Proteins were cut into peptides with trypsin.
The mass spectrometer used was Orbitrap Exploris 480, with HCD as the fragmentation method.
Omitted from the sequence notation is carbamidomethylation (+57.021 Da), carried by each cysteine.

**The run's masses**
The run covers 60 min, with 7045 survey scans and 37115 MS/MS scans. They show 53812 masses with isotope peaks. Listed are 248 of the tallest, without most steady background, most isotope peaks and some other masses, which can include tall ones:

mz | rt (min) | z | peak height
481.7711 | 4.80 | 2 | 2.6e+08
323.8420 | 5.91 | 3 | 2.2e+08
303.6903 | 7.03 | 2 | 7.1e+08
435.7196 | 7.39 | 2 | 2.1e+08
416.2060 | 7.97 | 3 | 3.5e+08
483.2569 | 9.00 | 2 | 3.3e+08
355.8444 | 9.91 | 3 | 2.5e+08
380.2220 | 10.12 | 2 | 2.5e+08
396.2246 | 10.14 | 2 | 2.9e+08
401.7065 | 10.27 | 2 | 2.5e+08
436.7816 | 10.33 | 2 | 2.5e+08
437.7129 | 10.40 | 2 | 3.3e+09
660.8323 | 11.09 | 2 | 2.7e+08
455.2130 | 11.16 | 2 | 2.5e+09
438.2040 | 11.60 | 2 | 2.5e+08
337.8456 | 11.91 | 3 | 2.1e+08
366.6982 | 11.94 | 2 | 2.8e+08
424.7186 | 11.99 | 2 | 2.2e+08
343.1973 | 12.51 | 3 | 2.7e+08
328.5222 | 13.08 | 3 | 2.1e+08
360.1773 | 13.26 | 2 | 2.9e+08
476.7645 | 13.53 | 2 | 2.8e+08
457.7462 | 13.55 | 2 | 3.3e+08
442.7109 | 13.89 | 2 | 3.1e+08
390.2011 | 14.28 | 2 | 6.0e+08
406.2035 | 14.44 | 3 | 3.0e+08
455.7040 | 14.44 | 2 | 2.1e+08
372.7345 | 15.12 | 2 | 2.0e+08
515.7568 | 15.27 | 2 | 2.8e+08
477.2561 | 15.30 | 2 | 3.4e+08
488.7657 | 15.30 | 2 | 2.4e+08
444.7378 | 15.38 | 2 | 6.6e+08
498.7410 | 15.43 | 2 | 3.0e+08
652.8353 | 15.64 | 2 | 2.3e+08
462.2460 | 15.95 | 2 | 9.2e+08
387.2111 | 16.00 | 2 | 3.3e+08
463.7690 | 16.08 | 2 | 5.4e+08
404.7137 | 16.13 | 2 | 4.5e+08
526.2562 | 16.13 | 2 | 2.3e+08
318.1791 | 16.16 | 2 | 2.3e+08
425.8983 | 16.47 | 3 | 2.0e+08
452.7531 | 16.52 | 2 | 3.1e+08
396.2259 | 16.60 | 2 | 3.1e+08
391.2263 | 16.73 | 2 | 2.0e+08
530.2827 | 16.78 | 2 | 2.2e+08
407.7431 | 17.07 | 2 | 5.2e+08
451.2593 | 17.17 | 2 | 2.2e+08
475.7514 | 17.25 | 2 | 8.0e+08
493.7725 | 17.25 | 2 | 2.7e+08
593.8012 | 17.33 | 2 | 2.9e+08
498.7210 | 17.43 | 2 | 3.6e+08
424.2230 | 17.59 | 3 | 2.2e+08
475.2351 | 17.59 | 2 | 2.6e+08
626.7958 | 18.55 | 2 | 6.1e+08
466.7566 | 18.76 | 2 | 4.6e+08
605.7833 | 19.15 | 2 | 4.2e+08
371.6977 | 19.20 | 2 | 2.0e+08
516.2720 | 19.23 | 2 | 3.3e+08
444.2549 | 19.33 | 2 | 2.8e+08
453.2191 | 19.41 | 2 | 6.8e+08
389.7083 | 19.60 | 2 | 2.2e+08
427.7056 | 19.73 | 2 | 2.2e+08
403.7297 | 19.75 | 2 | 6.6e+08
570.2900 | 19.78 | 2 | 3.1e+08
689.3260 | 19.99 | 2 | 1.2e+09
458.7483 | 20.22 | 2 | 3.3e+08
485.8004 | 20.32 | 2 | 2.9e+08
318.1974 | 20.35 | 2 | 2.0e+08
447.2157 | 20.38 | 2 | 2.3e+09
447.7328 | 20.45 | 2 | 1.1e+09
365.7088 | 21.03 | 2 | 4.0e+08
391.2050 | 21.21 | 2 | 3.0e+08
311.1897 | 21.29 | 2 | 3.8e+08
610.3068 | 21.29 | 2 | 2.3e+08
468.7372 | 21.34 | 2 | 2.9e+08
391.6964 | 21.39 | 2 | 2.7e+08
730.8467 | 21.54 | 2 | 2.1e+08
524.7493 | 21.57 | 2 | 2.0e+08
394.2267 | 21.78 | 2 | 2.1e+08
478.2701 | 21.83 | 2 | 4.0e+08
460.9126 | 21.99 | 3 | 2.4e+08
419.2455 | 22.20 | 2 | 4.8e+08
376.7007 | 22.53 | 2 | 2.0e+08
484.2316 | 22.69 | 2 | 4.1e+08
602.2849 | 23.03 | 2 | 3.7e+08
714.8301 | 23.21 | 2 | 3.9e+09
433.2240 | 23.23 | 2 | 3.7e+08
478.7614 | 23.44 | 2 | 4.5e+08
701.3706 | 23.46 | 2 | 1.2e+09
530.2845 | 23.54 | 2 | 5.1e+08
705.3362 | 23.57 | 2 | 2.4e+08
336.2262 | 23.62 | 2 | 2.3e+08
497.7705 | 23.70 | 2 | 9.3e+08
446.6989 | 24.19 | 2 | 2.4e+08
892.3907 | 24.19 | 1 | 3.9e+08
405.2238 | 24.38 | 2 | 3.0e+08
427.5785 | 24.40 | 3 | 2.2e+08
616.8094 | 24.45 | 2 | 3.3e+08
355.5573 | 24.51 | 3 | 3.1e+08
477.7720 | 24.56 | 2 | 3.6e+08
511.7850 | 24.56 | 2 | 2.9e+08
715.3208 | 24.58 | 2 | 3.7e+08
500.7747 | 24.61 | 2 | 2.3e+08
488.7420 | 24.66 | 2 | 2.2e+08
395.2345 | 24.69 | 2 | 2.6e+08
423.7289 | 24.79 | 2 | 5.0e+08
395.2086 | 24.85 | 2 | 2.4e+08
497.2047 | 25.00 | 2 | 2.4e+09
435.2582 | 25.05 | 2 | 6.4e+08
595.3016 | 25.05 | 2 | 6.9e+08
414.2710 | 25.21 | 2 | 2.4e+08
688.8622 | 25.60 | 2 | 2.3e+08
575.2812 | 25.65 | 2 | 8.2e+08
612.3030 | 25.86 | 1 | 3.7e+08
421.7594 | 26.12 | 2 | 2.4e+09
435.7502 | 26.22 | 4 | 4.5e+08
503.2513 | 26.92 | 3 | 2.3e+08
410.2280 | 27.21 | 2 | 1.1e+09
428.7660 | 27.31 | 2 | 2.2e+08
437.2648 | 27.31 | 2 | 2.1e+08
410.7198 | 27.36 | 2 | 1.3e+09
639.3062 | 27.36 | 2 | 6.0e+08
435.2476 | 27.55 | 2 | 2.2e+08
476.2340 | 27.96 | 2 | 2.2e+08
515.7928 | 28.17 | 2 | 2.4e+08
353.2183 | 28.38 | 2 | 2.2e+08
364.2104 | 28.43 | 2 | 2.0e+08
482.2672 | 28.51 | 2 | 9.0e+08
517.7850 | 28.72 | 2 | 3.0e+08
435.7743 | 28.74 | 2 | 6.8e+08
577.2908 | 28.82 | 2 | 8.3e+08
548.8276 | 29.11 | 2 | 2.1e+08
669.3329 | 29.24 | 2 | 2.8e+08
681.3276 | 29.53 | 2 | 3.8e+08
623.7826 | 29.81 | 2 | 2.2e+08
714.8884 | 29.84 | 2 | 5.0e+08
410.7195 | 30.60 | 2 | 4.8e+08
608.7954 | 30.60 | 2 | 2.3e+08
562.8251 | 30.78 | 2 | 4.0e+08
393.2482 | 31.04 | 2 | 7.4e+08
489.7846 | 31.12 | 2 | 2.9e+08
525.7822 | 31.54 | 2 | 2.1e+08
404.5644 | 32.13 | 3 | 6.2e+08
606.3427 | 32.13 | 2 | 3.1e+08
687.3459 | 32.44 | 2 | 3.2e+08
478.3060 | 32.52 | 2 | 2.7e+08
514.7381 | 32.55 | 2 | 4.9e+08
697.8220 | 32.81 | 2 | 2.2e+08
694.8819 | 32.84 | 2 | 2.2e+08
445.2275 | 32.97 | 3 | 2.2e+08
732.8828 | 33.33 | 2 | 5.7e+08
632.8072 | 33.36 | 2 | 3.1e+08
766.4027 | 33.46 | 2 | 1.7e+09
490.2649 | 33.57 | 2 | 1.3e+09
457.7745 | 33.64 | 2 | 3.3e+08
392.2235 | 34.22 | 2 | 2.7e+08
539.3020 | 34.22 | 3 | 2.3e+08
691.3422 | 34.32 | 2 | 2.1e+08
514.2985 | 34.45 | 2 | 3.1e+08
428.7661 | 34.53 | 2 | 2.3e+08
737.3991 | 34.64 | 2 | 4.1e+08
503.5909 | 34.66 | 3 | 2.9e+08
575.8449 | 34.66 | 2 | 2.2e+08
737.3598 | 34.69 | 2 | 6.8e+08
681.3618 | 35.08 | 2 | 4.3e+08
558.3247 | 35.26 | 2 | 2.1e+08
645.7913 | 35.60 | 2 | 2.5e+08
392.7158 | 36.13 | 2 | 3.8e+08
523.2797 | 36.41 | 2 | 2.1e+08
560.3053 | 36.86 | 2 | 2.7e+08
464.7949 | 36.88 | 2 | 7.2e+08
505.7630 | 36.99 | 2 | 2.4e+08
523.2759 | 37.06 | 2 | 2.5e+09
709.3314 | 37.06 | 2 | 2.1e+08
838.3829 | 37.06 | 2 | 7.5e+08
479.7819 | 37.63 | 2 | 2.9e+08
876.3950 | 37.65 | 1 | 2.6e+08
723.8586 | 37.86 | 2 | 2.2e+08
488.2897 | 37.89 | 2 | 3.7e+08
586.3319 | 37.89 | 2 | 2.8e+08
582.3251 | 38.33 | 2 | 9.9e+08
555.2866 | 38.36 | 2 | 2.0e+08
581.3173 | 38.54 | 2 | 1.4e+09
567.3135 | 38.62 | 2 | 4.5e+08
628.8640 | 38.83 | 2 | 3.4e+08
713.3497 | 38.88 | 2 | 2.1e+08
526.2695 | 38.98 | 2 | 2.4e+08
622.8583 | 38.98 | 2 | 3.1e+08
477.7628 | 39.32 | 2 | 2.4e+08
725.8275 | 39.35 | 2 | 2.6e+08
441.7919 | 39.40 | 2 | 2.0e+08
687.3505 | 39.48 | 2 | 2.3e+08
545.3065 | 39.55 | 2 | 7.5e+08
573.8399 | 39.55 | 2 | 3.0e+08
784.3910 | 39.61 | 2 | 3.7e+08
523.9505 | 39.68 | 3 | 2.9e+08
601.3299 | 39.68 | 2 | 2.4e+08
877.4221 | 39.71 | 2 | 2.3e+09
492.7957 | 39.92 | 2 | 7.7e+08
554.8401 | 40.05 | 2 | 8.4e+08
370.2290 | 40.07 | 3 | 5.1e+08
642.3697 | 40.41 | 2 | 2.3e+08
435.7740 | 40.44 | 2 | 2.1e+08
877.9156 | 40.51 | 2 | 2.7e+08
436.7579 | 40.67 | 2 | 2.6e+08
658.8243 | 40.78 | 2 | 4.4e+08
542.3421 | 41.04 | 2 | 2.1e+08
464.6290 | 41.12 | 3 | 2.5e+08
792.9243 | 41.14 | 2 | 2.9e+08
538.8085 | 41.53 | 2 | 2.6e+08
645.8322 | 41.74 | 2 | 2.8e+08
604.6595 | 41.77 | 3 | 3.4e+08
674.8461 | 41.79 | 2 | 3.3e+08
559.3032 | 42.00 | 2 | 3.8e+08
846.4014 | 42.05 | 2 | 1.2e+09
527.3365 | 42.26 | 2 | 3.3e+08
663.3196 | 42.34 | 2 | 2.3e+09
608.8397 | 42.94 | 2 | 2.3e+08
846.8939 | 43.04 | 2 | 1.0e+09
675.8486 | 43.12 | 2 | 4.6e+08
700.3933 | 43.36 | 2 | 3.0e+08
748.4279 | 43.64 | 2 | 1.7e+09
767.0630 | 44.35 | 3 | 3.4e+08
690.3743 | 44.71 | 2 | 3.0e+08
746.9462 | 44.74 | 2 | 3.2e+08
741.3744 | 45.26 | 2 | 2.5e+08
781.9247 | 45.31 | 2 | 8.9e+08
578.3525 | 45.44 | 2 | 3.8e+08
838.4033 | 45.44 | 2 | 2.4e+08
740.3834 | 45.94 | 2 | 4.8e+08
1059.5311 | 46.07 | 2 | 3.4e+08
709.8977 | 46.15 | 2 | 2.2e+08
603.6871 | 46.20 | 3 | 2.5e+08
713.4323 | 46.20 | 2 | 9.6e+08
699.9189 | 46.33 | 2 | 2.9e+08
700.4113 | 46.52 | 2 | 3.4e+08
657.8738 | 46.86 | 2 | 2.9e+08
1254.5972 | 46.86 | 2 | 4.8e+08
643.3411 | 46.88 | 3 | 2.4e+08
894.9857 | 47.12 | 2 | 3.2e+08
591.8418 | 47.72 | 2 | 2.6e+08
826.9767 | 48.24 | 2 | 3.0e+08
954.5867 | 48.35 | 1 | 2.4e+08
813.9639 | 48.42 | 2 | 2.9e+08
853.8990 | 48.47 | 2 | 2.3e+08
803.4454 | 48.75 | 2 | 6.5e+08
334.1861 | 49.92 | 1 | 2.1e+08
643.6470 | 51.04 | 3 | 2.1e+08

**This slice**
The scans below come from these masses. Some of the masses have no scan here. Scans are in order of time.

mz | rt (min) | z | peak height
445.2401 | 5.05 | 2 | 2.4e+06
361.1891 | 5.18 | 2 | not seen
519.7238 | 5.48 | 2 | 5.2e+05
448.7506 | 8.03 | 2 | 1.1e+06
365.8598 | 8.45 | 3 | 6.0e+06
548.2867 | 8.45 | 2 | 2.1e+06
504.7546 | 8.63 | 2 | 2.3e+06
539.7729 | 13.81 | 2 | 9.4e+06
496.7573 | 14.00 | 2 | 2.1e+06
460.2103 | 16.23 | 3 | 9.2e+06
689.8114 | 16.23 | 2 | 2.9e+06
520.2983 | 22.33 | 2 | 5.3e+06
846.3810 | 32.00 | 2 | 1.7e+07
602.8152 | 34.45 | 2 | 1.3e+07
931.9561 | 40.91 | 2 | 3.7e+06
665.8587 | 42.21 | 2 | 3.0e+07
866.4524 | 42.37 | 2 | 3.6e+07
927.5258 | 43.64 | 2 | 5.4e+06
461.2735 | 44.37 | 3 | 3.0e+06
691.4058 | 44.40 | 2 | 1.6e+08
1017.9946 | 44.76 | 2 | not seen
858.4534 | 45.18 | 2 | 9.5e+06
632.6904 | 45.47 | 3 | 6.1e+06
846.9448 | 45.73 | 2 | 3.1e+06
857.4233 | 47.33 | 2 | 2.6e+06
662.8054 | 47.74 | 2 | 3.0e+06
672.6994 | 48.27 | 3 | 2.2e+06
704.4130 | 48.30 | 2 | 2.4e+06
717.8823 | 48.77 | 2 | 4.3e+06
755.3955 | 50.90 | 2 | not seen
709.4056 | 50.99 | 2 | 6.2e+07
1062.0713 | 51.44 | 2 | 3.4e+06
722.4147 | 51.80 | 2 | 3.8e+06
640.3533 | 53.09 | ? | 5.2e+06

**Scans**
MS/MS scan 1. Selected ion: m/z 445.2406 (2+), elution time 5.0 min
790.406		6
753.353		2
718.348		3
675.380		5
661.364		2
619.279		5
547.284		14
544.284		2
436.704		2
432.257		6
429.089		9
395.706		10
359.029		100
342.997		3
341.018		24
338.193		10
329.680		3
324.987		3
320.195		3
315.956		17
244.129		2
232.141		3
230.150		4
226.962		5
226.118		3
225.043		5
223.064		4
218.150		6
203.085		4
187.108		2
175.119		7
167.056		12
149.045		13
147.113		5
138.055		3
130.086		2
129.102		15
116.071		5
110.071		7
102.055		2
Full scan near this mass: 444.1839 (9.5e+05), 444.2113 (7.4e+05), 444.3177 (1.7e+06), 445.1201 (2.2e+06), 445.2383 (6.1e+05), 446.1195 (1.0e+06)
Candidate: VDKDAVSR (confidence 0.99)
Assigned peaks: 175.12 y1+ | 432.26 y4+ | 547.28 y5+ | 675.38 y6+ | 338.19 y6++ | 790.41 y7+ | 395.71 y7++ | 329.68 y6-NH3++ | 187.11 a2+

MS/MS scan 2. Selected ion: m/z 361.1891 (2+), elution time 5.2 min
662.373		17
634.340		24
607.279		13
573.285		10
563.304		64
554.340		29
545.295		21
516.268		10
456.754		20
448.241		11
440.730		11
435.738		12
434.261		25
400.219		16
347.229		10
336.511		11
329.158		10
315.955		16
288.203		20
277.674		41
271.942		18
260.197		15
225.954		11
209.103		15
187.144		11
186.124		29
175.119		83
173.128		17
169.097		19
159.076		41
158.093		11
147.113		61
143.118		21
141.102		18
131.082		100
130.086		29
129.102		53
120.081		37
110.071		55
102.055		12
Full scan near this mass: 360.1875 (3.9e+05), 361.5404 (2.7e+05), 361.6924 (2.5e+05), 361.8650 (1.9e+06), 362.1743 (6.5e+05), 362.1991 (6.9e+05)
Candidate: SAESSLK (confidence 0.99)
Assigned peaks: 147.11 y1+ | 260.20 y2+ | 347.23 y3+ | 434.26 y4+ | 563.30 y5+ | 634.34 y6+ | 159.08 b2+ | 129.10 y1-H2O+ | 130.09 y1-NH3+ | 545.30 y5-H2O+ | 131.08 a2+ | 102.06 imm. E

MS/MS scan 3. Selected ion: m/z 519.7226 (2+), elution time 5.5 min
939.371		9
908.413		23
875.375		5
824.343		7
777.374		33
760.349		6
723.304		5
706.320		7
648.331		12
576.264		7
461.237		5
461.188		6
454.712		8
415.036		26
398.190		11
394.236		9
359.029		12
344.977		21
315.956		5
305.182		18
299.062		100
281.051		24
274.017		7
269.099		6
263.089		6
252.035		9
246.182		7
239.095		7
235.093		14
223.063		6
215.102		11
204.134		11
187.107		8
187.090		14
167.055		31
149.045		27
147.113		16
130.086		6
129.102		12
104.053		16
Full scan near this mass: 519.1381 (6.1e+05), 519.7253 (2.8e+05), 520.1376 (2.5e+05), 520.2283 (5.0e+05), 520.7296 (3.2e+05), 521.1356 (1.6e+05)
Candidate: VDTM(ox)DGAADK (confidence 0.99)
Assigned peaks: 147.11 y1+ | 461.24 y5+ | 576.26 y6+ | 723.30 y7+ | 824.34 y8+ | 939.37 y9+ | 215.10 b2+ | 129.10 y1-H2O+ | 130.09 y1-NH3+ | 760.35 y8-CH4SO+ | 875.38 y9-CH4SO+ | 461.19 y9-H2O++ | 187.11 a2+ | 104.05 imm. M

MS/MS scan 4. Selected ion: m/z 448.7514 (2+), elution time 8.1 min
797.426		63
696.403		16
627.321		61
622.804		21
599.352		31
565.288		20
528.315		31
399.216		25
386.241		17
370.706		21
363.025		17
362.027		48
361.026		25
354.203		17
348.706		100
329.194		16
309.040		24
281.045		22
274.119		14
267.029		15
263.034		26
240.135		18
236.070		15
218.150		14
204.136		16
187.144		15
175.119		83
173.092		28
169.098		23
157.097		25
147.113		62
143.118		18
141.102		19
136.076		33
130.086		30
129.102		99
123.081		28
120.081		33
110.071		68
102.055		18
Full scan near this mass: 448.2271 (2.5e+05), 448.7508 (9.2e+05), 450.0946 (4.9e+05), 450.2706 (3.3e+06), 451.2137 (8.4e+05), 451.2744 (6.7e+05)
Candidate: VGLSAHANK (confidence 0.98)
Assigned peaks: 147.11 y1+ | 627.32 y6+ | 370.71 y7++ | 797.43 y8+ | 399.22 y8++ | 157.10 b2+ | 130.09 y1-NH3+ | 129.10 a2+ | 110.07 imm. H

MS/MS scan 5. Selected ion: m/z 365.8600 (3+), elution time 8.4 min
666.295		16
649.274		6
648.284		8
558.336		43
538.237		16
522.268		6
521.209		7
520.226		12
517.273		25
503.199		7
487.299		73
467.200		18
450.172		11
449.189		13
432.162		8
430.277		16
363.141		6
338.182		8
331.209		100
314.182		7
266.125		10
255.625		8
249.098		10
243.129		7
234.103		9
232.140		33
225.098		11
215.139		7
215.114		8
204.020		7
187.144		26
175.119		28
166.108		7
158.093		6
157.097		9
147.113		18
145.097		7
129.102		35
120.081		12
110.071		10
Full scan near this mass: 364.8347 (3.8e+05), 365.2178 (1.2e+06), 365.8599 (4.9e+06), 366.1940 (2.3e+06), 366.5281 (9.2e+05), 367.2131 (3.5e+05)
Candidate: QHNSAAGVVGR (confidence 0.99)
Assigned peaks: 175.12 y1+ | 232.14 y2+ | 331.21 y3+ | 166.11 y3++ | 430.28 y4+ | 487.30 y5+ | 558.34 y6+ | 266.13 b2+ | 467.20 b4+ | 234.10 b4++ | 538.24 b5+ | 666.30 b7+ | 158.09 y1-NH3+ | 215.11 y2-NH3+ | 314.18 y3-NH3+ | 249.10 b2-NH3+ | 363.14 b3-NH3+ | 449.19 b4-H2O+ | 450.17 b4-NH3+ | 225.10 b4-H2O++ | 520.23 b5-H2O+ | 521.21 b5-NH3+ | 648.28 b7-H2O+ | 649.27 b7-NH3+ | 129.10 internal GV-CO | 157.10 internal GV | 110.07 imm. H

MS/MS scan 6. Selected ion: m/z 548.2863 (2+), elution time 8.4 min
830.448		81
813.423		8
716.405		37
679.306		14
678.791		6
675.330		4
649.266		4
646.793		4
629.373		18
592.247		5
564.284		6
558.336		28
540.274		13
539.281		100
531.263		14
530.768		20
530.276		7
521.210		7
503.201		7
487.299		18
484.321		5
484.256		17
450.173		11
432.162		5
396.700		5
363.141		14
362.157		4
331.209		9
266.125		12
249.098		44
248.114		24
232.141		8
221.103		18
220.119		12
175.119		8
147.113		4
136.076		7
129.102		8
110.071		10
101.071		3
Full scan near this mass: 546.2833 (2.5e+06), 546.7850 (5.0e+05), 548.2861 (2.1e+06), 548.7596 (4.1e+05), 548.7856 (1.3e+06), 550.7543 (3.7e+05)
Same neutral mass as scan 5, in a different charge state and at about the same time. The peaks in common include that scan's b2+, y1+, y2+, y3+, y5+ and y6+.
Candidate: QHNSAAGVVGR (confidence 0.99)
Assigned peaks: 175.12 y1+ | 232.14 y2+ | 331.21 y3+ | 487.30 y5+ | 558.34 y6+ | 629.37 y7+ | 716.41 y8+ | 830.45 y9+ | 484.26 y10++ | 266.13 b2+ | 813.42 y9-NH3+ | 248.11 b2-H2O+ | 249.10 b2-NH3+ | 362.16 b3-H2O+ | 363.14 b3-NH3+ | 450.17 b4-NH3+ | 521.21 b5-NH3+ | 592.25 b6-NH3+ | 649.27 b7-NH3+ | 101.07 a1+ | 539.28 prec-H2O++ | 110.07 imm. H

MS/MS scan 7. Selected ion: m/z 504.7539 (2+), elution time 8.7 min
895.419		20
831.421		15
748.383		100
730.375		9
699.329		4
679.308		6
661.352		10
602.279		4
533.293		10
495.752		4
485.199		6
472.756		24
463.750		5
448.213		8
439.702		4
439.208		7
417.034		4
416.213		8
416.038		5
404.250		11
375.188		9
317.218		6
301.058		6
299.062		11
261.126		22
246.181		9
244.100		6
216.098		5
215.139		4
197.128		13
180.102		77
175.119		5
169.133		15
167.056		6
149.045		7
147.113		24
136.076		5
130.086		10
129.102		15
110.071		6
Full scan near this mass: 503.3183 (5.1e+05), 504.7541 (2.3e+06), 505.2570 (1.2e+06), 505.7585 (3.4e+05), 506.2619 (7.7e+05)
Candidate: LM(ox)SQESAVK (confidence 0.99)
Assigned peaks: 147.11 y1+ | 246.18 y2+ | 317.22 y3+ | 404.25 y4+ | 533.29 y5+ | 661.35 y6+ | 748.38 y7+ | 895.42 y8+ | 448.21 y8++ | 261.13 b2+ | 129.10 y1-H2O+ | 130.09 y1-NH3+ | 730.38 y7-H2O+ | 831.42 y8-CH4SO+ | 416.21 y8-CH4SO++ | 439.21 y8-H2O++ | 439.70 y8-NH3++ | 197.13 b2-CH4SO+ | 699.33 b7-CH4SO+ | 472.76 prec-CH4SO++ | 495.75 prec-H2O++ | 216.10 internal SQ

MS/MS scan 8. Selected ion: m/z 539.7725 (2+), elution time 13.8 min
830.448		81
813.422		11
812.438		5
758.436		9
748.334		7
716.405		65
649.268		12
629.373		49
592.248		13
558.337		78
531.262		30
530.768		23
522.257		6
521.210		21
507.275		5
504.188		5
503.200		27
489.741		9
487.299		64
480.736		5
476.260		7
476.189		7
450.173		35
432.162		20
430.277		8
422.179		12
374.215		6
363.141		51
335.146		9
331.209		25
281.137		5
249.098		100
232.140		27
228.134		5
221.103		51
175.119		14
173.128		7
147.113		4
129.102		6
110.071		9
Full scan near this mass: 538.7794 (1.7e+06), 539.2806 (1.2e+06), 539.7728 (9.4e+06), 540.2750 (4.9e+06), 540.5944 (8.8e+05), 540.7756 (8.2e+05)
Against scan 6, the neutral mass is about 17.03 Da lighter. The peaks in common include scan 6's y1+, y2+, y3+, y5+, y6+, y7+, y8+ and y9+. Shifted by that mass: that scan's b2+ to 249.10.
Candidate: (pyro)-QHNSAAGVVGR (confidence 0.99)
Assigned peaks: 175.12 y1+ | 232.14 y2+ | 331.21 y3+ | 430.28 y4+ | 487.30 y5+ | 558.34 y6+ | 629.37 y7+ | 716.41 y8+ | 830.45 y9+ | 249.10 b2+ | 363.14 b3+ | 450.17 b4+ | 521.21 b5+ | 592.25 b6+ | 649.27 b7+ | 748.33 b8+ | 812.44 y9-H2O+ | 813.42 y9-NH3+ | 432.16 b4-H2O+ | 503.20 b5-H2O+ | 504.19 b5-NH3+ | 221.10 a2+ | 335.15 a3+ | 422.18 a4+ | 530.77 prec-H2O++ | 531.26 prec-NH3++ | 228.13 internal AGV | 110.07 imm. H

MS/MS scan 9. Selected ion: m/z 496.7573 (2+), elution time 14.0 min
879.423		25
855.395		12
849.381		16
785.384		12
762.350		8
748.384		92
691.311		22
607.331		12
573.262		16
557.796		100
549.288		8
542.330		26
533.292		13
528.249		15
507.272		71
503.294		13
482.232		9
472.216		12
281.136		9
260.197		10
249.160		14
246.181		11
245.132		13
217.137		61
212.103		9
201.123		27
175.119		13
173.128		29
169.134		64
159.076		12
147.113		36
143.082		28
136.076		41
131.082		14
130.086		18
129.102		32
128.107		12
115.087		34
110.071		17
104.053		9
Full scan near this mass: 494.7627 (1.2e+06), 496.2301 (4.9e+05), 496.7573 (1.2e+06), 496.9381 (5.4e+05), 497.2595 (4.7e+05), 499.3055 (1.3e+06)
Compared with scan 7, the neutral mass is about 15.99 Da lighter. Shared peaks include that scan's y1+, y2+, y5+ and y7+. Moved by the same mass: that scan's b2+ to 245.13, y8+ to 879.42.
Candidate: LMSQESAVK (confidence 0.99)
Assigned peaks: 147.11 y1+ | 246.18 y2+ | 533.29 y5+ | 748.38 y7+ | 879.42 y8+ | 245.13 b2+ | 129.10 y1-H2O+ | 130.09 y1-NH3+ | 217.14 a2+ | 104.05 imm. M

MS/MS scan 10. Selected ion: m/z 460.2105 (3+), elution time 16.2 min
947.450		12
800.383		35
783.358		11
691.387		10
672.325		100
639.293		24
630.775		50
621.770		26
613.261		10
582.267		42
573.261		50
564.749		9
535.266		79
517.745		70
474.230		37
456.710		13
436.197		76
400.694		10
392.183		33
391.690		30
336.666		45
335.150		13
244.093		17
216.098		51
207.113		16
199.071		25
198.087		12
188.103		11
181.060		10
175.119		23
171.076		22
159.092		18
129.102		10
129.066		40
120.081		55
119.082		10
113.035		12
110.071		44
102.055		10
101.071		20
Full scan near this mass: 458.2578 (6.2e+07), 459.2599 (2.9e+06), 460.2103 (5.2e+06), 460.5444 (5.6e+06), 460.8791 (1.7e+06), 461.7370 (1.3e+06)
Candidate: TNESFQHVTCR (confidence 0.99)
Assigned peaks: 175.12 y1+ | 335.15 y2+ | 436.20 y3+ | 535.27 y4+ | 672.33 y5+ | 336.67 y5++ | 800.38 y6+ | 400.69 y6++ | 947.45 y7+ | 474.23 y7++ | 517.75 y8++ | 582.27 y9++ | 639.29 y10++ | 216.10 b2+ | 783.36 y6-NH3+ | 391.69 y6-H2O++ | 392.18 y6-NH3++ | 573.26 y9-H2O++ | 630.78 y10-NH3++ | 198.09 b2-H2O+ | 199.07 b2-NH3+ | 188.10 a2+ | 244.09 internal NE | 101.07 imm. Q | 102.06 imm. E | 110.07 imm. H | 120.08 imm. F

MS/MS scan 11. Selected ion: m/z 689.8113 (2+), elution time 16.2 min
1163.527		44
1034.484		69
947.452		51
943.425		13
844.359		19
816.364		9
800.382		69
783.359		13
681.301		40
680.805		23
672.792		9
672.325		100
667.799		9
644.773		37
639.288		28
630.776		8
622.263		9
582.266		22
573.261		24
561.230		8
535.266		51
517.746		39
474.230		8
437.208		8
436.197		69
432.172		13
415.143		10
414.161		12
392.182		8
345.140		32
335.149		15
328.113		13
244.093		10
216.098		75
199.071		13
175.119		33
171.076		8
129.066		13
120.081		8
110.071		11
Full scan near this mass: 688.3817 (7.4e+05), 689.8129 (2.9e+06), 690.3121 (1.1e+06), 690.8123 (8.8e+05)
The same neutral mass as scan 10, at another charge and at about the same time. Recurring here: scan 10's y4+, y5+, y6+, y7+, y7++, y8++, y9++ and y10++.
Candidate: TNESFQHVTCR (confidence 0.99)
Assigned peaks: 175.12 y1+ | 335.15 y2+ | 436.20 y3+ | 535.27 y4+ | 672.33 y5+ | 800.38 y6+ | 947.45 y7+ | 474.23 y7++ | 1034.48 y8+ | 517.75 y8++ | 1163.53 y9+ | 582.27 y9++ | 639.29 y10++ | 216.10 b2+ | 345.14 b3+ | 432.17 b4+ | 844.36 b7+ | 943.43 b8+ | 783.36 y6-NH3+ | 392.18 y6-NH3++ | 573.26 y9-H2O++ | 630.78 y10-NH3++ | 199.07 b2-NH3+ | 328.11 b3-NH3+ | 414.16 b4-H2O+ | 415.14 b4-NH3+ | 561.23 b5-H2O+ | 816.36 a7+ | 680.81 prec-H2O++ | 681.30 prec-NH3++ | 244.09 internal NE | 110.07 imm. H | 120.08 imm. F

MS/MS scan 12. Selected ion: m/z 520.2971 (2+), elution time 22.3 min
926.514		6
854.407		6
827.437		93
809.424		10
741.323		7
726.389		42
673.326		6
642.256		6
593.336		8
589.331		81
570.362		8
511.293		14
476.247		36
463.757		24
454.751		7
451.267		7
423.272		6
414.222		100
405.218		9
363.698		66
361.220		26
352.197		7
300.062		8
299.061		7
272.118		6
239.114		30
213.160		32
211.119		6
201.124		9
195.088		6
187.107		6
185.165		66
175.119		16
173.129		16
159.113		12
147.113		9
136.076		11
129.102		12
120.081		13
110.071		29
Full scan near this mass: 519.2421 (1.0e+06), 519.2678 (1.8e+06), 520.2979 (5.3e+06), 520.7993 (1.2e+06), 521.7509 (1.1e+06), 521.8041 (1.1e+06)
Candidate: LVTHLDVSR (confidence 0.99)
Assigned peaks: 175.12 y1+ | 361.22 y3+ | 476.25 y4+ | 589.33 y5+ | 726.39 y6+ | 363.70 y6++ | 827.44 y7+ | 414.22 y7++ | 926.51 y8+ | 463.76 y8++ | 213.16 b2+ | 451.27 b4+ | 809.42 y7-H2O+ | 405.22 y7-H2O++ | 454.75 y8-H2O++ | 185.17 a2+ | 423.27 a4+ | 511.29 prec-H2O++ | 159.11 internal VS-CO | 173.13 internal VT-CO | 187.11 internal VS | 201.12 internal VT | 211.12 internal TH-CO | 239.11 internal TH | 352.20 internal THL | 110.07 imm. H

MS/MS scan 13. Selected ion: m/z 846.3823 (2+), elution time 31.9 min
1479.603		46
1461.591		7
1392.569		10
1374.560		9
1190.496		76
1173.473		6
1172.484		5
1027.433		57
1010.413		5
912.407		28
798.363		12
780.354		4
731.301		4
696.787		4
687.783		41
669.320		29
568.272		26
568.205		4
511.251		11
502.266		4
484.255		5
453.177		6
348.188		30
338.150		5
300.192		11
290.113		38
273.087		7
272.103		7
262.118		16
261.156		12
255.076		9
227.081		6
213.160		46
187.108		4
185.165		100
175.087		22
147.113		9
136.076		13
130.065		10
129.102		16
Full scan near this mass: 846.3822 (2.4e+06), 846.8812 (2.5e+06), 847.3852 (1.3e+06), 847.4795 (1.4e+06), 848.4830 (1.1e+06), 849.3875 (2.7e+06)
Candidate: no reliable match

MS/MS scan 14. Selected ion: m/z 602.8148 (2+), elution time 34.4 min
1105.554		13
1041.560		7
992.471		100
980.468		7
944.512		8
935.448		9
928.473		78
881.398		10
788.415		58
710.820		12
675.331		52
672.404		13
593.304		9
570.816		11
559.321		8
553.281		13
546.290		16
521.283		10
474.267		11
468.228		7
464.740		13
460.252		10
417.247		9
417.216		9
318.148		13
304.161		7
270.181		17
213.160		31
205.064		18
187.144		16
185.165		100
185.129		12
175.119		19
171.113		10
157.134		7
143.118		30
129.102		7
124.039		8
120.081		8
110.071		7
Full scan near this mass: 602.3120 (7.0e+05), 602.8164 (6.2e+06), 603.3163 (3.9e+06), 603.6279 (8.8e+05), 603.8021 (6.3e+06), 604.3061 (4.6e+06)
Candidate: VLGM(ox)IEEIER (confidence 0.99)
Assigned peaks: 175.12 y1+ | 304.16 y2+ | 417.25 y3+ | 546.29 y4+ | 675.33 y5+ | 788.42 y6+ | 935.45 y7+ | 468.23 y7++ | 992.47 y8+ | 1105.55 y9+ | 553.28 y9++ | 213.16 b2+ | 270.18 b3+ | 417.22 b4+ | 928.47 y8-CH4SO+ | 1041.56 y9-CH4SO+ | 521.28 y9-CH4SO++ | 185.17 a2+ | 570.82 prec-CH4SO++ | 143.12 internal LG-CO | 171.11 internal LG | 205.06 internal GM(ox) | 318.15 internal LGM(ox)

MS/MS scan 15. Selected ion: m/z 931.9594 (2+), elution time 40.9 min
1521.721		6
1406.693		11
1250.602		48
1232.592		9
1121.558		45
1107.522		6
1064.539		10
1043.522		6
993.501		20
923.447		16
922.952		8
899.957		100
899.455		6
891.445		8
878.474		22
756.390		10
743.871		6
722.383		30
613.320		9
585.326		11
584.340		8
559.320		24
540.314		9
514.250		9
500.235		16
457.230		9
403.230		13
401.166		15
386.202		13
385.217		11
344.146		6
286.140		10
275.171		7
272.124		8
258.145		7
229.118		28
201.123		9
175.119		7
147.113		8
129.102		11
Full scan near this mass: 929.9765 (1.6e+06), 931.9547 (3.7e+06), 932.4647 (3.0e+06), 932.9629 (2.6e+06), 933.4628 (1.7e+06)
Candidate: LDLDGVEGADGVYGVQQK (confidence 0.99)
Assigned peaks: 147.11 y1+ | 275.17 y2+ | 403.23 y3+ | 559.32 y5+ | 722.38 y6+ | 878.47 y8+ | 993.50 y9+ | 1064.54 y10+ | 1121.56 y11+ | 1250.60 y12+ | 1406.69 y14+ | 1521.72 y15+ | 229.12 b2+ | 457.23 b4+ | 514.25 b5+ | 613.32 b6+ | 129.10 y1-H2O+ | 258.15 y2-NH3+ | 385.22 y3-H2O+ | 386.20 y3-NH3+ | 1232.59 y12-H2O+ | 201.12 a2+ | 585.33 a6+ | 922.95 prec-H2O++ | 923.45 prec-NH3++ | 272.12 internal DGV | 286.14 internal LDG | 344.15 internal DLD | 401.17 internal DLDG

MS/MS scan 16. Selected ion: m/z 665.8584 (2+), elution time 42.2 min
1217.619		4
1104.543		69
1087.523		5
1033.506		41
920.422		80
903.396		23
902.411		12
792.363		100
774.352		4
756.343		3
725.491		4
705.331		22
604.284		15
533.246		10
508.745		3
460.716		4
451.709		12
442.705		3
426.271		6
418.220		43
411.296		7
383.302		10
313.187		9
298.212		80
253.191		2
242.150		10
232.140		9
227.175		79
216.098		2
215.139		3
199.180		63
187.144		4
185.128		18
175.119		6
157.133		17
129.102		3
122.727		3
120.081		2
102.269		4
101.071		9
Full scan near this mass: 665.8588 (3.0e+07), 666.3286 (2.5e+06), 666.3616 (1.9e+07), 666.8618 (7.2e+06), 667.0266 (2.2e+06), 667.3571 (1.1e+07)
Candidate: LLALQSTADWGR (confidence 0.99)
Assigned peaks: 175.12 y1+ | 232.14 y2+ | 418.22 y3+ | 533.25 y4+ | 604.28 y5+ | 705.33 y6+ | 792.36 y7+ | 920.42 y8+ | 460.72 y8++ | 1033.51 y9+ | 1104.54 y10+ | 1217.62 y11+ | 227.18 b2+ | 298.21 b3+ | 411.30 b4+ | 774.35 y7-H2O+ | 902.41 y8-H2O+ | 903.40 y8-NH3+ | 451.71 y8-H2O++ | 508.75 y9-NH3++ | 1087.52 y10-NH3+ | 199.18 a2+ | 383.30 a4+ | 157.13 internal LA-CO | 185.13 internal LA | 216.10 internal QS | 242.15 internal LQ | 313.19 internal ALQ | 426.27 internal LALQ | 101.07 imm. Q

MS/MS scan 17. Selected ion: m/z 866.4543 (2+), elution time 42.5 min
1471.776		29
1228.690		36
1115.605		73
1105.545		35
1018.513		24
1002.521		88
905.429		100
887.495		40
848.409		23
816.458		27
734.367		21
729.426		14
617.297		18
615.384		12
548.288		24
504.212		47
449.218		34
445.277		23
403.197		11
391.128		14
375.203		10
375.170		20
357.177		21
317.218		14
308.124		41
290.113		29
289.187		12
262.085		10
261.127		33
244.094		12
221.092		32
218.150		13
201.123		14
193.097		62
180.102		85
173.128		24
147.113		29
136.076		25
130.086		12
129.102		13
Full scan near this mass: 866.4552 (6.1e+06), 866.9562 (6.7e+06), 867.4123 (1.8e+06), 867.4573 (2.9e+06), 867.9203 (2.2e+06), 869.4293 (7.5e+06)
Candidate: LM(ox)NELLDASNGLGAAVK (confidence 0.98)
Assigned peaks: 147.11 y1+ | 317.22 y3+ | 445.28 y5+ | 615.38 y7+ | 729.43 y8+ | 816.46 y9+ | 887.50 y10+ | 1002.52 y11+ | 1115.61 y12+ | 1228.69 y13+ | 1471.78 y15+ | 261.13 b2+ | 375.17 b3+ | 504.21 b4+ | 617.30 b5+ | 129.10 y1-H2O+ | 130.09 y1-NH3+ | 244.09 internal NE | 262.09 internal M(ox)N | 357.18 internal NEL | 391.13 internal M(ox)NE

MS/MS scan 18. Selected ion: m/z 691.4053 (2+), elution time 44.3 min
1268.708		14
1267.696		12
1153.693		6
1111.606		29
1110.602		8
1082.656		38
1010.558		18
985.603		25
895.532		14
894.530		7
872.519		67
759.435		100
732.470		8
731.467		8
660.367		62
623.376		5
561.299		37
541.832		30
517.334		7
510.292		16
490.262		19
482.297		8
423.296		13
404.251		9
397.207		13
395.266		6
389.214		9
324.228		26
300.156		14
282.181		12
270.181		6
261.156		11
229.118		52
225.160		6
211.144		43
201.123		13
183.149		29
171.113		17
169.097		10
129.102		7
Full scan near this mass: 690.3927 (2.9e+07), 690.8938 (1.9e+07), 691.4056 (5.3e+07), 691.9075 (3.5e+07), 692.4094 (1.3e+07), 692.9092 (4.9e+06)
Candidate: LDAPLIVVATQGGK (confidence 0.99)
Assigned peaks: 261.16 y3+ | 389.21 y4+ | 490.26 y5+ | 561.30 y6+ | 660.37 y7+ | 759.44 y8+ | 872.52 y9+ | 985.60 y10+ | 1082.66 y11+ | 541.83 y11++ | 1153.69 y12+ | 229.12 b2+ | 300.16 b3+ | 397.21 b4+ | 510.29 b5+ | 623.38 b6+ | 129.10 y1-H2O+ | 201.12 a2+ | 482.30 a5+ | 169.10 internal AP | 171.11 internal VA | 183.15 internal PL-CO | 211.14 internal PL | 270.18 internal VVA | 282.18 internal APL | 324.23 internal PLI | 395.27 internal APLI | 423.30 internal PLIV

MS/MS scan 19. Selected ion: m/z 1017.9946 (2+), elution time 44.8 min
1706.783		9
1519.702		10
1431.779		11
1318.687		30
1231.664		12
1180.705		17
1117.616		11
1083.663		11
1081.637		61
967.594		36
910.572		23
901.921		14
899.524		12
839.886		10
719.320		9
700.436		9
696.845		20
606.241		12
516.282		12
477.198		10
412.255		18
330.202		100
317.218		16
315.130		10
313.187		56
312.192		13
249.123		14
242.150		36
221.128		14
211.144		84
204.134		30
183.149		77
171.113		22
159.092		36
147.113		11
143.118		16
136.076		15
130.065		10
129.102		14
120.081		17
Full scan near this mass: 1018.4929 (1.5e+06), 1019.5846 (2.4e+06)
Candidate: TFAQDLTNQKGEDAWPIT (confidence 0.60); another sequence or form (confidence 0.40)
Assigned peaks: 330.20 y3+ | 516.28 y4+ | 249.12 b2+ | 1519.70 b14+ | 901.92 b16++ | 312.19 y3-H2O+ | 221.13 a2+ | 315.13 internal AQD | 120.08 imm. F | 159.09 imm. W

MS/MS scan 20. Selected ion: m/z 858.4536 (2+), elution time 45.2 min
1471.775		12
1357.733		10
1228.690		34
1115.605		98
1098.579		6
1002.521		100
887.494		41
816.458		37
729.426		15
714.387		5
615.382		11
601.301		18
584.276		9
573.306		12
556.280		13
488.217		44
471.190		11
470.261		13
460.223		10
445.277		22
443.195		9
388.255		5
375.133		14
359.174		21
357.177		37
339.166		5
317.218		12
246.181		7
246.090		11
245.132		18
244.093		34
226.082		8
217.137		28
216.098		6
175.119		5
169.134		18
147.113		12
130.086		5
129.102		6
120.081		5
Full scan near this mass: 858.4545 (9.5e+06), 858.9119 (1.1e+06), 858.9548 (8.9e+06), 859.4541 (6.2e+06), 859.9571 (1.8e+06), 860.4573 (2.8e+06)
Against scan 17, the neutral mass is about 16.00 Da lighter. The peaks in common include that scan's y7+, y8+, y9+, y10+, y11+, y12+, y13+ and y15+. Shifted by that mass: scan 17's b2+ to 245.13, b3+ to 359.17, b4+ to 488.22, b5+ to 601.30.
Candidate: LMNELLDASNGLGAAVK (confidence 0.99)
Assigned peaks: 147.11 y1+ | 246.18 y2+ | 317.22 y3+ | 388.26 y4+ | 445.28 y5+ | 615.38 y7+ | 729.43 y8+ | 816.46 y9+ | 887.49 y10+ | 1002.52 y11+ | 1115.61 y12+ | 1228.69 y13+ | 1357.73 y14+ | 1471.78 y15+ | 245.13 b2+ | 359.17 b3+ | 488.22 b4+ | 601.30 b5+ | 714.39 b6+ | 129.10 y1-H2O+ | 130.09 y1-NH3+ | 1098.58 y12-NH3+ | 471.19 b4-NH3+ | 584.28 b5-NH3+ | 217.14 a2+ | 460.22 a4+ | 573.31 a5+ | 216.10 internal NE-CO | 226.08 internal NE-H2O | 244.09 internal NE | 246.09 internal MN | 339.17 internal NEL-H2O | 357.18 internal NEL | 375.13 internal MNE | 470.26 internal NELL

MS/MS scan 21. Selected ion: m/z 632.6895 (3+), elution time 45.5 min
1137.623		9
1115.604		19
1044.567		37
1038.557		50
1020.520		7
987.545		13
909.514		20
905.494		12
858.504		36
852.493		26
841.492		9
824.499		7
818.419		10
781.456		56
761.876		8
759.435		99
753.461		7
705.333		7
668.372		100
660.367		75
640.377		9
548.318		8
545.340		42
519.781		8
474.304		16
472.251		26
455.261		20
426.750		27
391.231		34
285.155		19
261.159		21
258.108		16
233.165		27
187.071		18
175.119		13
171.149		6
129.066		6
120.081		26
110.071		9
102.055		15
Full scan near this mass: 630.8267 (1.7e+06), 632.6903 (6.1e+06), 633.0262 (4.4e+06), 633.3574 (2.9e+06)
Candidate: RESVPVLAGEVVDASVLR (confidence 0.99)
Assigned peaks: 175.12 y1+ | 474.30 y4+ | 545.34 y5+ | 660.37 y6+ | 759.44 y7+ | 858.50 y8+ | 987.55 y9+ | 1044.57 y10+ | 1115.60 y11+ | 472.25 b4+ | 285.16 b5++ | 668.37 b6+ | 781.46 b7+ | 391.23 b7++ | 852.49 b8+ | 426.75 b8++ | 909.51 b9+ | 455.26 b9++ | 1038.56 b10+ | 519.78 b10++ | 1137.62 b11+ | 640.38 a6+ | 753.46 a7+ | 824.50 a8+ | 129.07 internal AG | 187.07 internal GE | 258.11 internal AGE | 102.06 imm. E

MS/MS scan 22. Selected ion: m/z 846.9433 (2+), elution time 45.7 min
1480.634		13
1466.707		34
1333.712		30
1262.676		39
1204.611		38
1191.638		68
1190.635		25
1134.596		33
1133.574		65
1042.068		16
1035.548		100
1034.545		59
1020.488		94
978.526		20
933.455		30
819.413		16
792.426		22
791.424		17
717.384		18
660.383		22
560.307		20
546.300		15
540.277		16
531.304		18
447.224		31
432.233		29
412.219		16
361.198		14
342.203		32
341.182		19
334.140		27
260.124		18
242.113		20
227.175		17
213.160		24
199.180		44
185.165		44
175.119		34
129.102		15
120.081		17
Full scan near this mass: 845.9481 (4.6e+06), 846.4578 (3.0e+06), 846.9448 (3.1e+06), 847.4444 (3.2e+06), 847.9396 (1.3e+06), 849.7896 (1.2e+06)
Candidate: IIDFALSNCINSGIR (confidence 0.99)
Assigned peaks: 175.12 y1+ | 546.30 y5+ | 819.41 y7+ | 933.46 y8+ | 1020.49 y9+ | 1133.57 y10+ | 1204.61 y11+ | 1466.71 y13+ | 227.18 b2+ | 342.20 b3+ | 560.31 b5+ | 199.18 a2+ | 334.14 internal DFA | 447.22 internal IDFA | 120.08 imm. F

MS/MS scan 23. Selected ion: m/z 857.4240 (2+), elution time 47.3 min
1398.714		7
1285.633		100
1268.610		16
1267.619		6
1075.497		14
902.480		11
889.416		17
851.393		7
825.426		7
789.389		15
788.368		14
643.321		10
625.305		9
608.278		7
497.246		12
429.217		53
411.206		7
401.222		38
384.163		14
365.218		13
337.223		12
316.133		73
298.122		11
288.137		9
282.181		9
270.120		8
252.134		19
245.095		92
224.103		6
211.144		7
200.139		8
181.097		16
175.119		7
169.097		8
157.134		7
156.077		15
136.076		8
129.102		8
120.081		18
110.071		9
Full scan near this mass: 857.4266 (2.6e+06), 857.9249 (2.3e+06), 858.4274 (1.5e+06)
Candidate: M(ox)PAIPLWTYQINGGH (confidence 0.99)
Assigned peaks: 156.08 y1+ | 270.12 y3+ | 384.16 y4+ | 497.25 y5+ | 625.31 y6+ | 788.37 y7+ | 889.42 y8+ | 1075.50 y9+ | 1285.63 y11+ | 643.32 y11++ | 1398.71 y12+ | 245.10 b2+ | 316.13 b3+ | 429.22 b4+ | 825.43 b7+ | 608.28 y6-NH3+ | 1267.62 y11-H2O+ | 1268.61 y11-NH3+ | 181.10 b2-CH4SO+ | 252.13 b3-CH4SO+ | 298.12 b3-H2O+ | 365.22 b4-CH4SO+ | 411.21 b4-H2O+ | 288.14 a3+ | 401.22 a4+ | 169.10 internal PA | 211.14 internal IP | 282.18 internal PAI | 789.39 internal PLWTYQ | 110.07 imm. H | 136.08 imm. Y

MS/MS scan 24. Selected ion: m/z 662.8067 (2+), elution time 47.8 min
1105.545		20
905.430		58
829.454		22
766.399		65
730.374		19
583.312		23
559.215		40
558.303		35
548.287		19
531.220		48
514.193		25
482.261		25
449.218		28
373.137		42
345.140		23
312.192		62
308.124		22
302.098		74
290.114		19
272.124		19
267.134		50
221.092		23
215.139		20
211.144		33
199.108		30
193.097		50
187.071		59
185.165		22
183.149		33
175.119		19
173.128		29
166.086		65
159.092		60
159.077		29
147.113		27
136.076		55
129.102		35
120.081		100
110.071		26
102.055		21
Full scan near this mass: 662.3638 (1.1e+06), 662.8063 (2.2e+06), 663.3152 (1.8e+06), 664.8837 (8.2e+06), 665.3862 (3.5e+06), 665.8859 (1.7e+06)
Candidate: GEDAWPITSTTF (confidence 0.99)
Assigned peaks: 166.09 y1+ | 267.13 y2+ | 766.40 y7+ | 187.07 b2+ | 302.10 b3+ | 373.14 b4+ | 559.22 b5+ | 159.08 a2+ | 345.14 a4+ | 531.22 a5+ | 312.19 internal PIT | 102.06 imm. E | 120.08 imm. F | 159.09 imm. W

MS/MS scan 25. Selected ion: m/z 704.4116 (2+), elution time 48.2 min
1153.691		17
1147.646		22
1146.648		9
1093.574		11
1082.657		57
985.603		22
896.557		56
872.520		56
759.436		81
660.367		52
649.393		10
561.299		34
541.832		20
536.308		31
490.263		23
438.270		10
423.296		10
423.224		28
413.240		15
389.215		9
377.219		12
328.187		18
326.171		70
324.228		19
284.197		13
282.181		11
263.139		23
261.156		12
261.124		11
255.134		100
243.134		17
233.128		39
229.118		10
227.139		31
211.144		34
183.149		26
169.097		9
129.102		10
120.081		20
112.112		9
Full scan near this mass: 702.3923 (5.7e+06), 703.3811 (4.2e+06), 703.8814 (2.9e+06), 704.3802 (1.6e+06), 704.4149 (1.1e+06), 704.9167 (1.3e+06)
Relative to scan 18, this peptide measures about 26.01 Da heavier. Recurring here: scan 18's y6+, y7+, y8+, y9+, y10+, y11+, y11++ and y12+. Moved by the same mass: that scan's b2+ to 255.13, b3+ to 326.17, b4+ to 423.22, b5+ to 536.31, b6+ to 649.39.
Candidate: (+26)-LDAPLIVVATQGGK (confidence 0.85); another sequence or form (confidence 0.15)
Assigned peaks: 261.16 y3+ | 389.22 y4+ | 490.26 y5+ | 561.30 y6+ | 660.37 y7+ | 759.44 y8+ | 872.52 y9+ | 985.60 y10+ | 1082.66 y11+ | 541.83 y11++ | 1153.69 y12+ | 255.13 b2+ | 326.17 b3+ | 423.22 b4+ | 536.31 b5+ | 649.39 b6+ | 129.10 y1-H2O+ | 112.11 a1+ | 227.14 a2+ | 169.10 internal AP | 183.15 internal PL-CO | 211.14 internal PL | 282.18 internal APL | 324.23 internal PLI | 423.30 internal PLIV

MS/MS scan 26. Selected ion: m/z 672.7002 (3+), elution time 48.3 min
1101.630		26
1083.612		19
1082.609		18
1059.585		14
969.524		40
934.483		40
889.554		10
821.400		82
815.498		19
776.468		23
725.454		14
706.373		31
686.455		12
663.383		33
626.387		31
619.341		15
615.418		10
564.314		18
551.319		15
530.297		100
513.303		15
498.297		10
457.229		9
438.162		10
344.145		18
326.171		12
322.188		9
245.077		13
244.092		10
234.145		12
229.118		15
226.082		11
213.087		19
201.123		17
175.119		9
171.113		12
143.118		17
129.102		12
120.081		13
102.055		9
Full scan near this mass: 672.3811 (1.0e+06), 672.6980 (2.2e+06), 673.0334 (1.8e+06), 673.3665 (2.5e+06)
Candidate: GKDVLIVEDIIDSGNTLSK (confidence 0.99)
Assigned peaks: 234.15 y2+ | 619.34 y6+ | 706.37 y7+ | 821.40 y8+ | 934.48 y9+ | 513.30 b5+ | 626.39 b6+ | 725.45 b7+ | 969.52 b9+ | 1082.61 b10+ | 129.10 y1-H2O+ | 344.15 internal VED | 457.23 internal IVED | 102.06 imm. E | 1083.61 b10+ 13C
Likely co-fragmented peptide: GLDPM(ox)EALTLLR (2+), giving 171.11 b2+ | 175.12 y1+ | 615.42 y5+ | 686.46 y6+ | 815.50 y7+ | 1059.59 y9+

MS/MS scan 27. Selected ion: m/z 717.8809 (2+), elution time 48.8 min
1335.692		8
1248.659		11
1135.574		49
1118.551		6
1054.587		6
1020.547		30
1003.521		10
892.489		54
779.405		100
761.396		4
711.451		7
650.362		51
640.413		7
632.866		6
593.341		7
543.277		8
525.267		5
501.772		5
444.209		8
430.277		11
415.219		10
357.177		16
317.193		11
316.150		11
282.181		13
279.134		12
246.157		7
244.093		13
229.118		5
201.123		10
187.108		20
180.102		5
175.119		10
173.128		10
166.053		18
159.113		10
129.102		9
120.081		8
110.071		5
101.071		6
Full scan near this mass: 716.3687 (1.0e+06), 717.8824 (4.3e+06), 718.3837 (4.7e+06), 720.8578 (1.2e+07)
Candidate: VSLDQIEGYLAAR (confidence 0.99)
Assigned peaks: 175.12 y1+ | 246.16 y2+ | 317.19 y3+ | 430.28 y4+ | 593.34 y5+ | 650.36 y6+ | 779.41 y7+ | 892.49 y8+ | 1020.55 y9+ | 1135.57 y10+ | 1248.66 y11+ | 1335.69 y12+ | 187.11 b2+ | 415.22 b4+ | 543.28 b5+ | 761.40 y7-H2O+ | 1003.52 y9-NH3+ | 501.77 y9-H2O++ | 282.18 b3-H2O+ | 525.27 b5-H2O+ | 159.11 a2+ | 173.13 internal SL-CO | 201.12 internal SL | 229.12 internal LD | 244.09 internal DQ | 316.15 internal SLD | 357.18 internal LDQ | 444.21 internal SLDQ | 101.07 imm. Q

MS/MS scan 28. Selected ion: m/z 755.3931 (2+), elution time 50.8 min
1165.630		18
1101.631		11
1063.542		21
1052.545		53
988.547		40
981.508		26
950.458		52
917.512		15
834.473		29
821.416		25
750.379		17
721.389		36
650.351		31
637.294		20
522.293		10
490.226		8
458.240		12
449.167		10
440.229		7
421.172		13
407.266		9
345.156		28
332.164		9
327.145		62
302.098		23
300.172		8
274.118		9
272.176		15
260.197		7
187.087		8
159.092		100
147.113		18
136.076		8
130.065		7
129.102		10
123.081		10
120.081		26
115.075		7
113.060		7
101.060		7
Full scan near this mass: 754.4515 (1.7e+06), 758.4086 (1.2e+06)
Candidate: ASWLAM(ox)LAGADFIK (confidence 0.99)
Assigned peaks: 147.11 y1+ | 260.20 y2+ | 407.27 y3+ | 522.29 y4+ | 650.35 y6+ | 721.39 y7+ | 834.47 y8+ | 981.51 y9+ | 1052.55 y10+ | 1165.63 y11+ | 345.16 b3+ | 458.24 b4+ | 129.10 y1-H2O+ | 917.51 y9-CH4SO+ | 988.55 y10-CH4SO+ | 1101.63 y11-CH4SO+ | 327.15 b3-H2O+ | 440.23 b4-H2O+ | 272.18 internal WL-CO | 274.12 internal SW | 300.17 internal WL | 332.16 internal LAM(ox) | 120.08 imm. F | 159.09 imm. W

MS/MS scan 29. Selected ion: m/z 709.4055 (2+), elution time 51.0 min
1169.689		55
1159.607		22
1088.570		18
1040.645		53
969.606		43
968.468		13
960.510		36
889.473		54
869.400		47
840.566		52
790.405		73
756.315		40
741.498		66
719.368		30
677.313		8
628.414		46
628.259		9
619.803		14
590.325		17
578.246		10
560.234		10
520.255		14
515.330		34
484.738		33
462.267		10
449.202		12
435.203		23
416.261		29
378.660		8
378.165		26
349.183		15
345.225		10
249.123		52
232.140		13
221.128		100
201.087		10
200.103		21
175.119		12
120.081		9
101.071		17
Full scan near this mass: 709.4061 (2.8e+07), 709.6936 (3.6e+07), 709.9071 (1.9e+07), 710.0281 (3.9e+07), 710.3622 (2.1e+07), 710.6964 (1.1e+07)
Candidate: TFEAEVLLVAIGR (confidence 0.99)
Assigned peaks: 175.12 y1+ | 232.14 y2+ | 345.23 y3+ | 416.26 y4+ | 515.33 y5+ | 628.41 y6+ | 741.50 y7+ | 840.57 y8+ | 969.61 y9+ | 1040.65 y10+ | 1169.69 y11+ | 249.12 b2+ | 378.17 b3+ | 449.20 b4+ | 578.25 b5+ | 677.31 b6+ | 790.41 b7+ | 560.23 b5-H2O+ | 221.13 a2+ | 201.09 internal EA | 120.08 imm. F

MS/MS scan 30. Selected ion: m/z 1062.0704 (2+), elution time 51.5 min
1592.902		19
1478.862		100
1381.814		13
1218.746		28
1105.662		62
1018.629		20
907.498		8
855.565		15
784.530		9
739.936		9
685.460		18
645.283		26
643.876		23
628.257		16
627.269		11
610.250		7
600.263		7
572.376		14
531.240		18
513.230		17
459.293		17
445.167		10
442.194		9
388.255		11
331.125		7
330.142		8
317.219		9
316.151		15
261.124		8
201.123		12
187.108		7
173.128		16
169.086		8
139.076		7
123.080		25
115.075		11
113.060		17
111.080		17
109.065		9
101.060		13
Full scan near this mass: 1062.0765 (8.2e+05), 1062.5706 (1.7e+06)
Candidate: SLDSGANPYLSYAVLLAAGLK (confidence 0.99)
Assigned peaks: 317.22 y3+ | 388.26 y4+ | 459.29 y5+ | 572.38 y6+ | 685.46 y7+ | 784.53 y8+ | 855.57 y9+ | 1018.63 y10+ | 1105.66 y11+ | 1218.75 y12+ | 1381.81 y13+ | 1478.86 y14+ | 739.94 y14++ | 1592.90 y15+ | 201.12 b2+ | 316.15 b3+ | 531.24 b6+ | 645.28 b7+ | 442.19 b5-H2O+ | 513.23 b6-H2O+ | 627.27 b7-H2O+ | 628.26 b7-NH3+ | 173.13 a2+ | 261.12 internal PY | 330.14 internal SGAN | 331.13 internal DSGA

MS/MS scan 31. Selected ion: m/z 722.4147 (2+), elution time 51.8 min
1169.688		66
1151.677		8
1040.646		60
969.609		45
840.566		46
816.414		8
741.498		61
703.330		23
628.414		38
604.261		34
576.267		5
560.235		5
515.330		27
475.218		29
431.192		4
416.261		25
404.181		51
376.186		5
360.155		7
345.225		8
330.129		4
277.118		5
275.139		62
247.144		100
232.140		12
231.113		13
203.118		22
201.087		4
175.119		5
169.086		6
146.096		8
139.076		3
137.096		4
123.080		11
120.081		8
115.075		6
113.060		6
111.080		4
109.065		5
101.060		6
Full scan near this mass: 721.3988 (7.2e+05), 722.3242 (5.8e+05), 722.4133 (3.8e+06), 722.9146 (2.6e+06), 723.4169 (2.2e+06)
Relative to scan 29, the neutral mass is about 26.02 Da heavier. Shared peaks include that scan's y4+, y5+, y6+, y7+, y8+, y9+, y10+ and y11+. Moved by the same mass: that scan's b2+ to 275.14, b3+ to 404.18, b4+ to 475.22, b5+ to 604.26, b6+ to 703.33.
Candidate: (+26)-TFEAEVLLVAIGR (confidence 0.80); another sequence or form (confidence 0.20)
Assigned peaks: 175.12 y1+ | 232.14 y2+ | 345.23 y3+ | 416.26 y4+ | 515.33 y5+ | 628.41 y6+ | 741.50 y7+ | 840.57 y8+ | 969.61 y9+ | 1040.65 y10+ | 1169.69 y11+ | 275.14 b2+ | 404.18 b3+ | 475.22 b4+ | 604.26 b5+ | 703.33 b6+ | 816.41 b7+ | 1151.68 y11-H2O+ | 247.14 a2+ | 376.19 a3+ | 576.27 a5+ | 201.09 internal EA | 277.12 internal FE | 330.13 internal EAE | 120.08 imm. F

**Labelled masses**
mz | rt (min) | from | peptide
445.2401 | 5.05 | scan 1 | VDKDAVSR
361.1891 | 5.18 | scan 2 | SAESSLK
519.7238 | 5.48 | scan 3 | VDTM(ox)DGAADK
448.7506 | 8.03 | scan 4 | VGLSAHANK
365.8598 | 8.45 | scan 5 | QHNSAAGVVGR
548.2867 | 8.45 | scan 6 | QHNSAAGVVGR
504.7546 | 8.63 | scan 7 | LM(ox)SQESAVK
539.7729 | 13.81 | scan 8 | (pyro)-QHNSAAGVVGR
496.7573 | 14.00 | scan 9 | LMSQESAVK
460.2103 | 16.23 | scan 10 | TNESFQHVTCR
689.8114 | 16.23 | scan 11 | TNESFQHVTCR
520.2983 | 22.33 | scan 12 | LVTHLDVSR
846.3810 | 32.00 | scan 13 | unlabelled
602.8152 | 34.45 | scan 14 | VLGM(ox)IEEIER
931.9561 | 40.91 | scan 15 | LDLDGVEGADGVYGVQQK
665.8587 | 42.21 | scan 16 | LLALQSTADWGR
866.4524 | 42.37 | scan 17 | LM(ox)NELLDASNGLGAAVK
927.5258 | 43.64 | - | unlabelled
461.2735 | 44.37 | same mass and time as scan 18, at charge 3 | LDAPLIVVATQGGK
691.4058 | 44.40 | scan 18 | LDAPLIVVATQGGK
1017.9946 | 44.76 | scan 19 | TFAQDLTNQKGEDAWPIT (uncertain)
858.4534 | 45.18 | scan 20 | LMNELLDASNGLGAAVK
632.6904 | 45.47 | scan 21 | RESVPVLAGEVVDASVLR
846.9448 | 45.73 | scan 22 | IIDFALSNCINSGIR
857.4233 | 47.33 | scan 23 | M(ox)PAIPLWTYQINGGH
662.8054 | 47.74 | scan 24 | GEDAWPITSTTF
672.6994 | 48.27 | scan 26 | GKDVLIVEDIIDSGNTLSK
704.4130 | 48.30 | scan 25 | (+26)-LDAPLIVVATQGGK
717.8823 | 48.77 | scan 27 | VSLDQIEGYLAAR
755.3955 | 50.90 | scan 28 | ASWLAM(ox)LAGADFIK
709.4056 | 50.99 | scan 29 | TFEAEVLLVAIGR
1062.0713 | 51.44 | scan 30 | SLDSGANPYLSYAVLLAAGLK
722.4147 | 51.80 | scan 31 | (+26)-TFEAEVLLVAIGR (uncertain)
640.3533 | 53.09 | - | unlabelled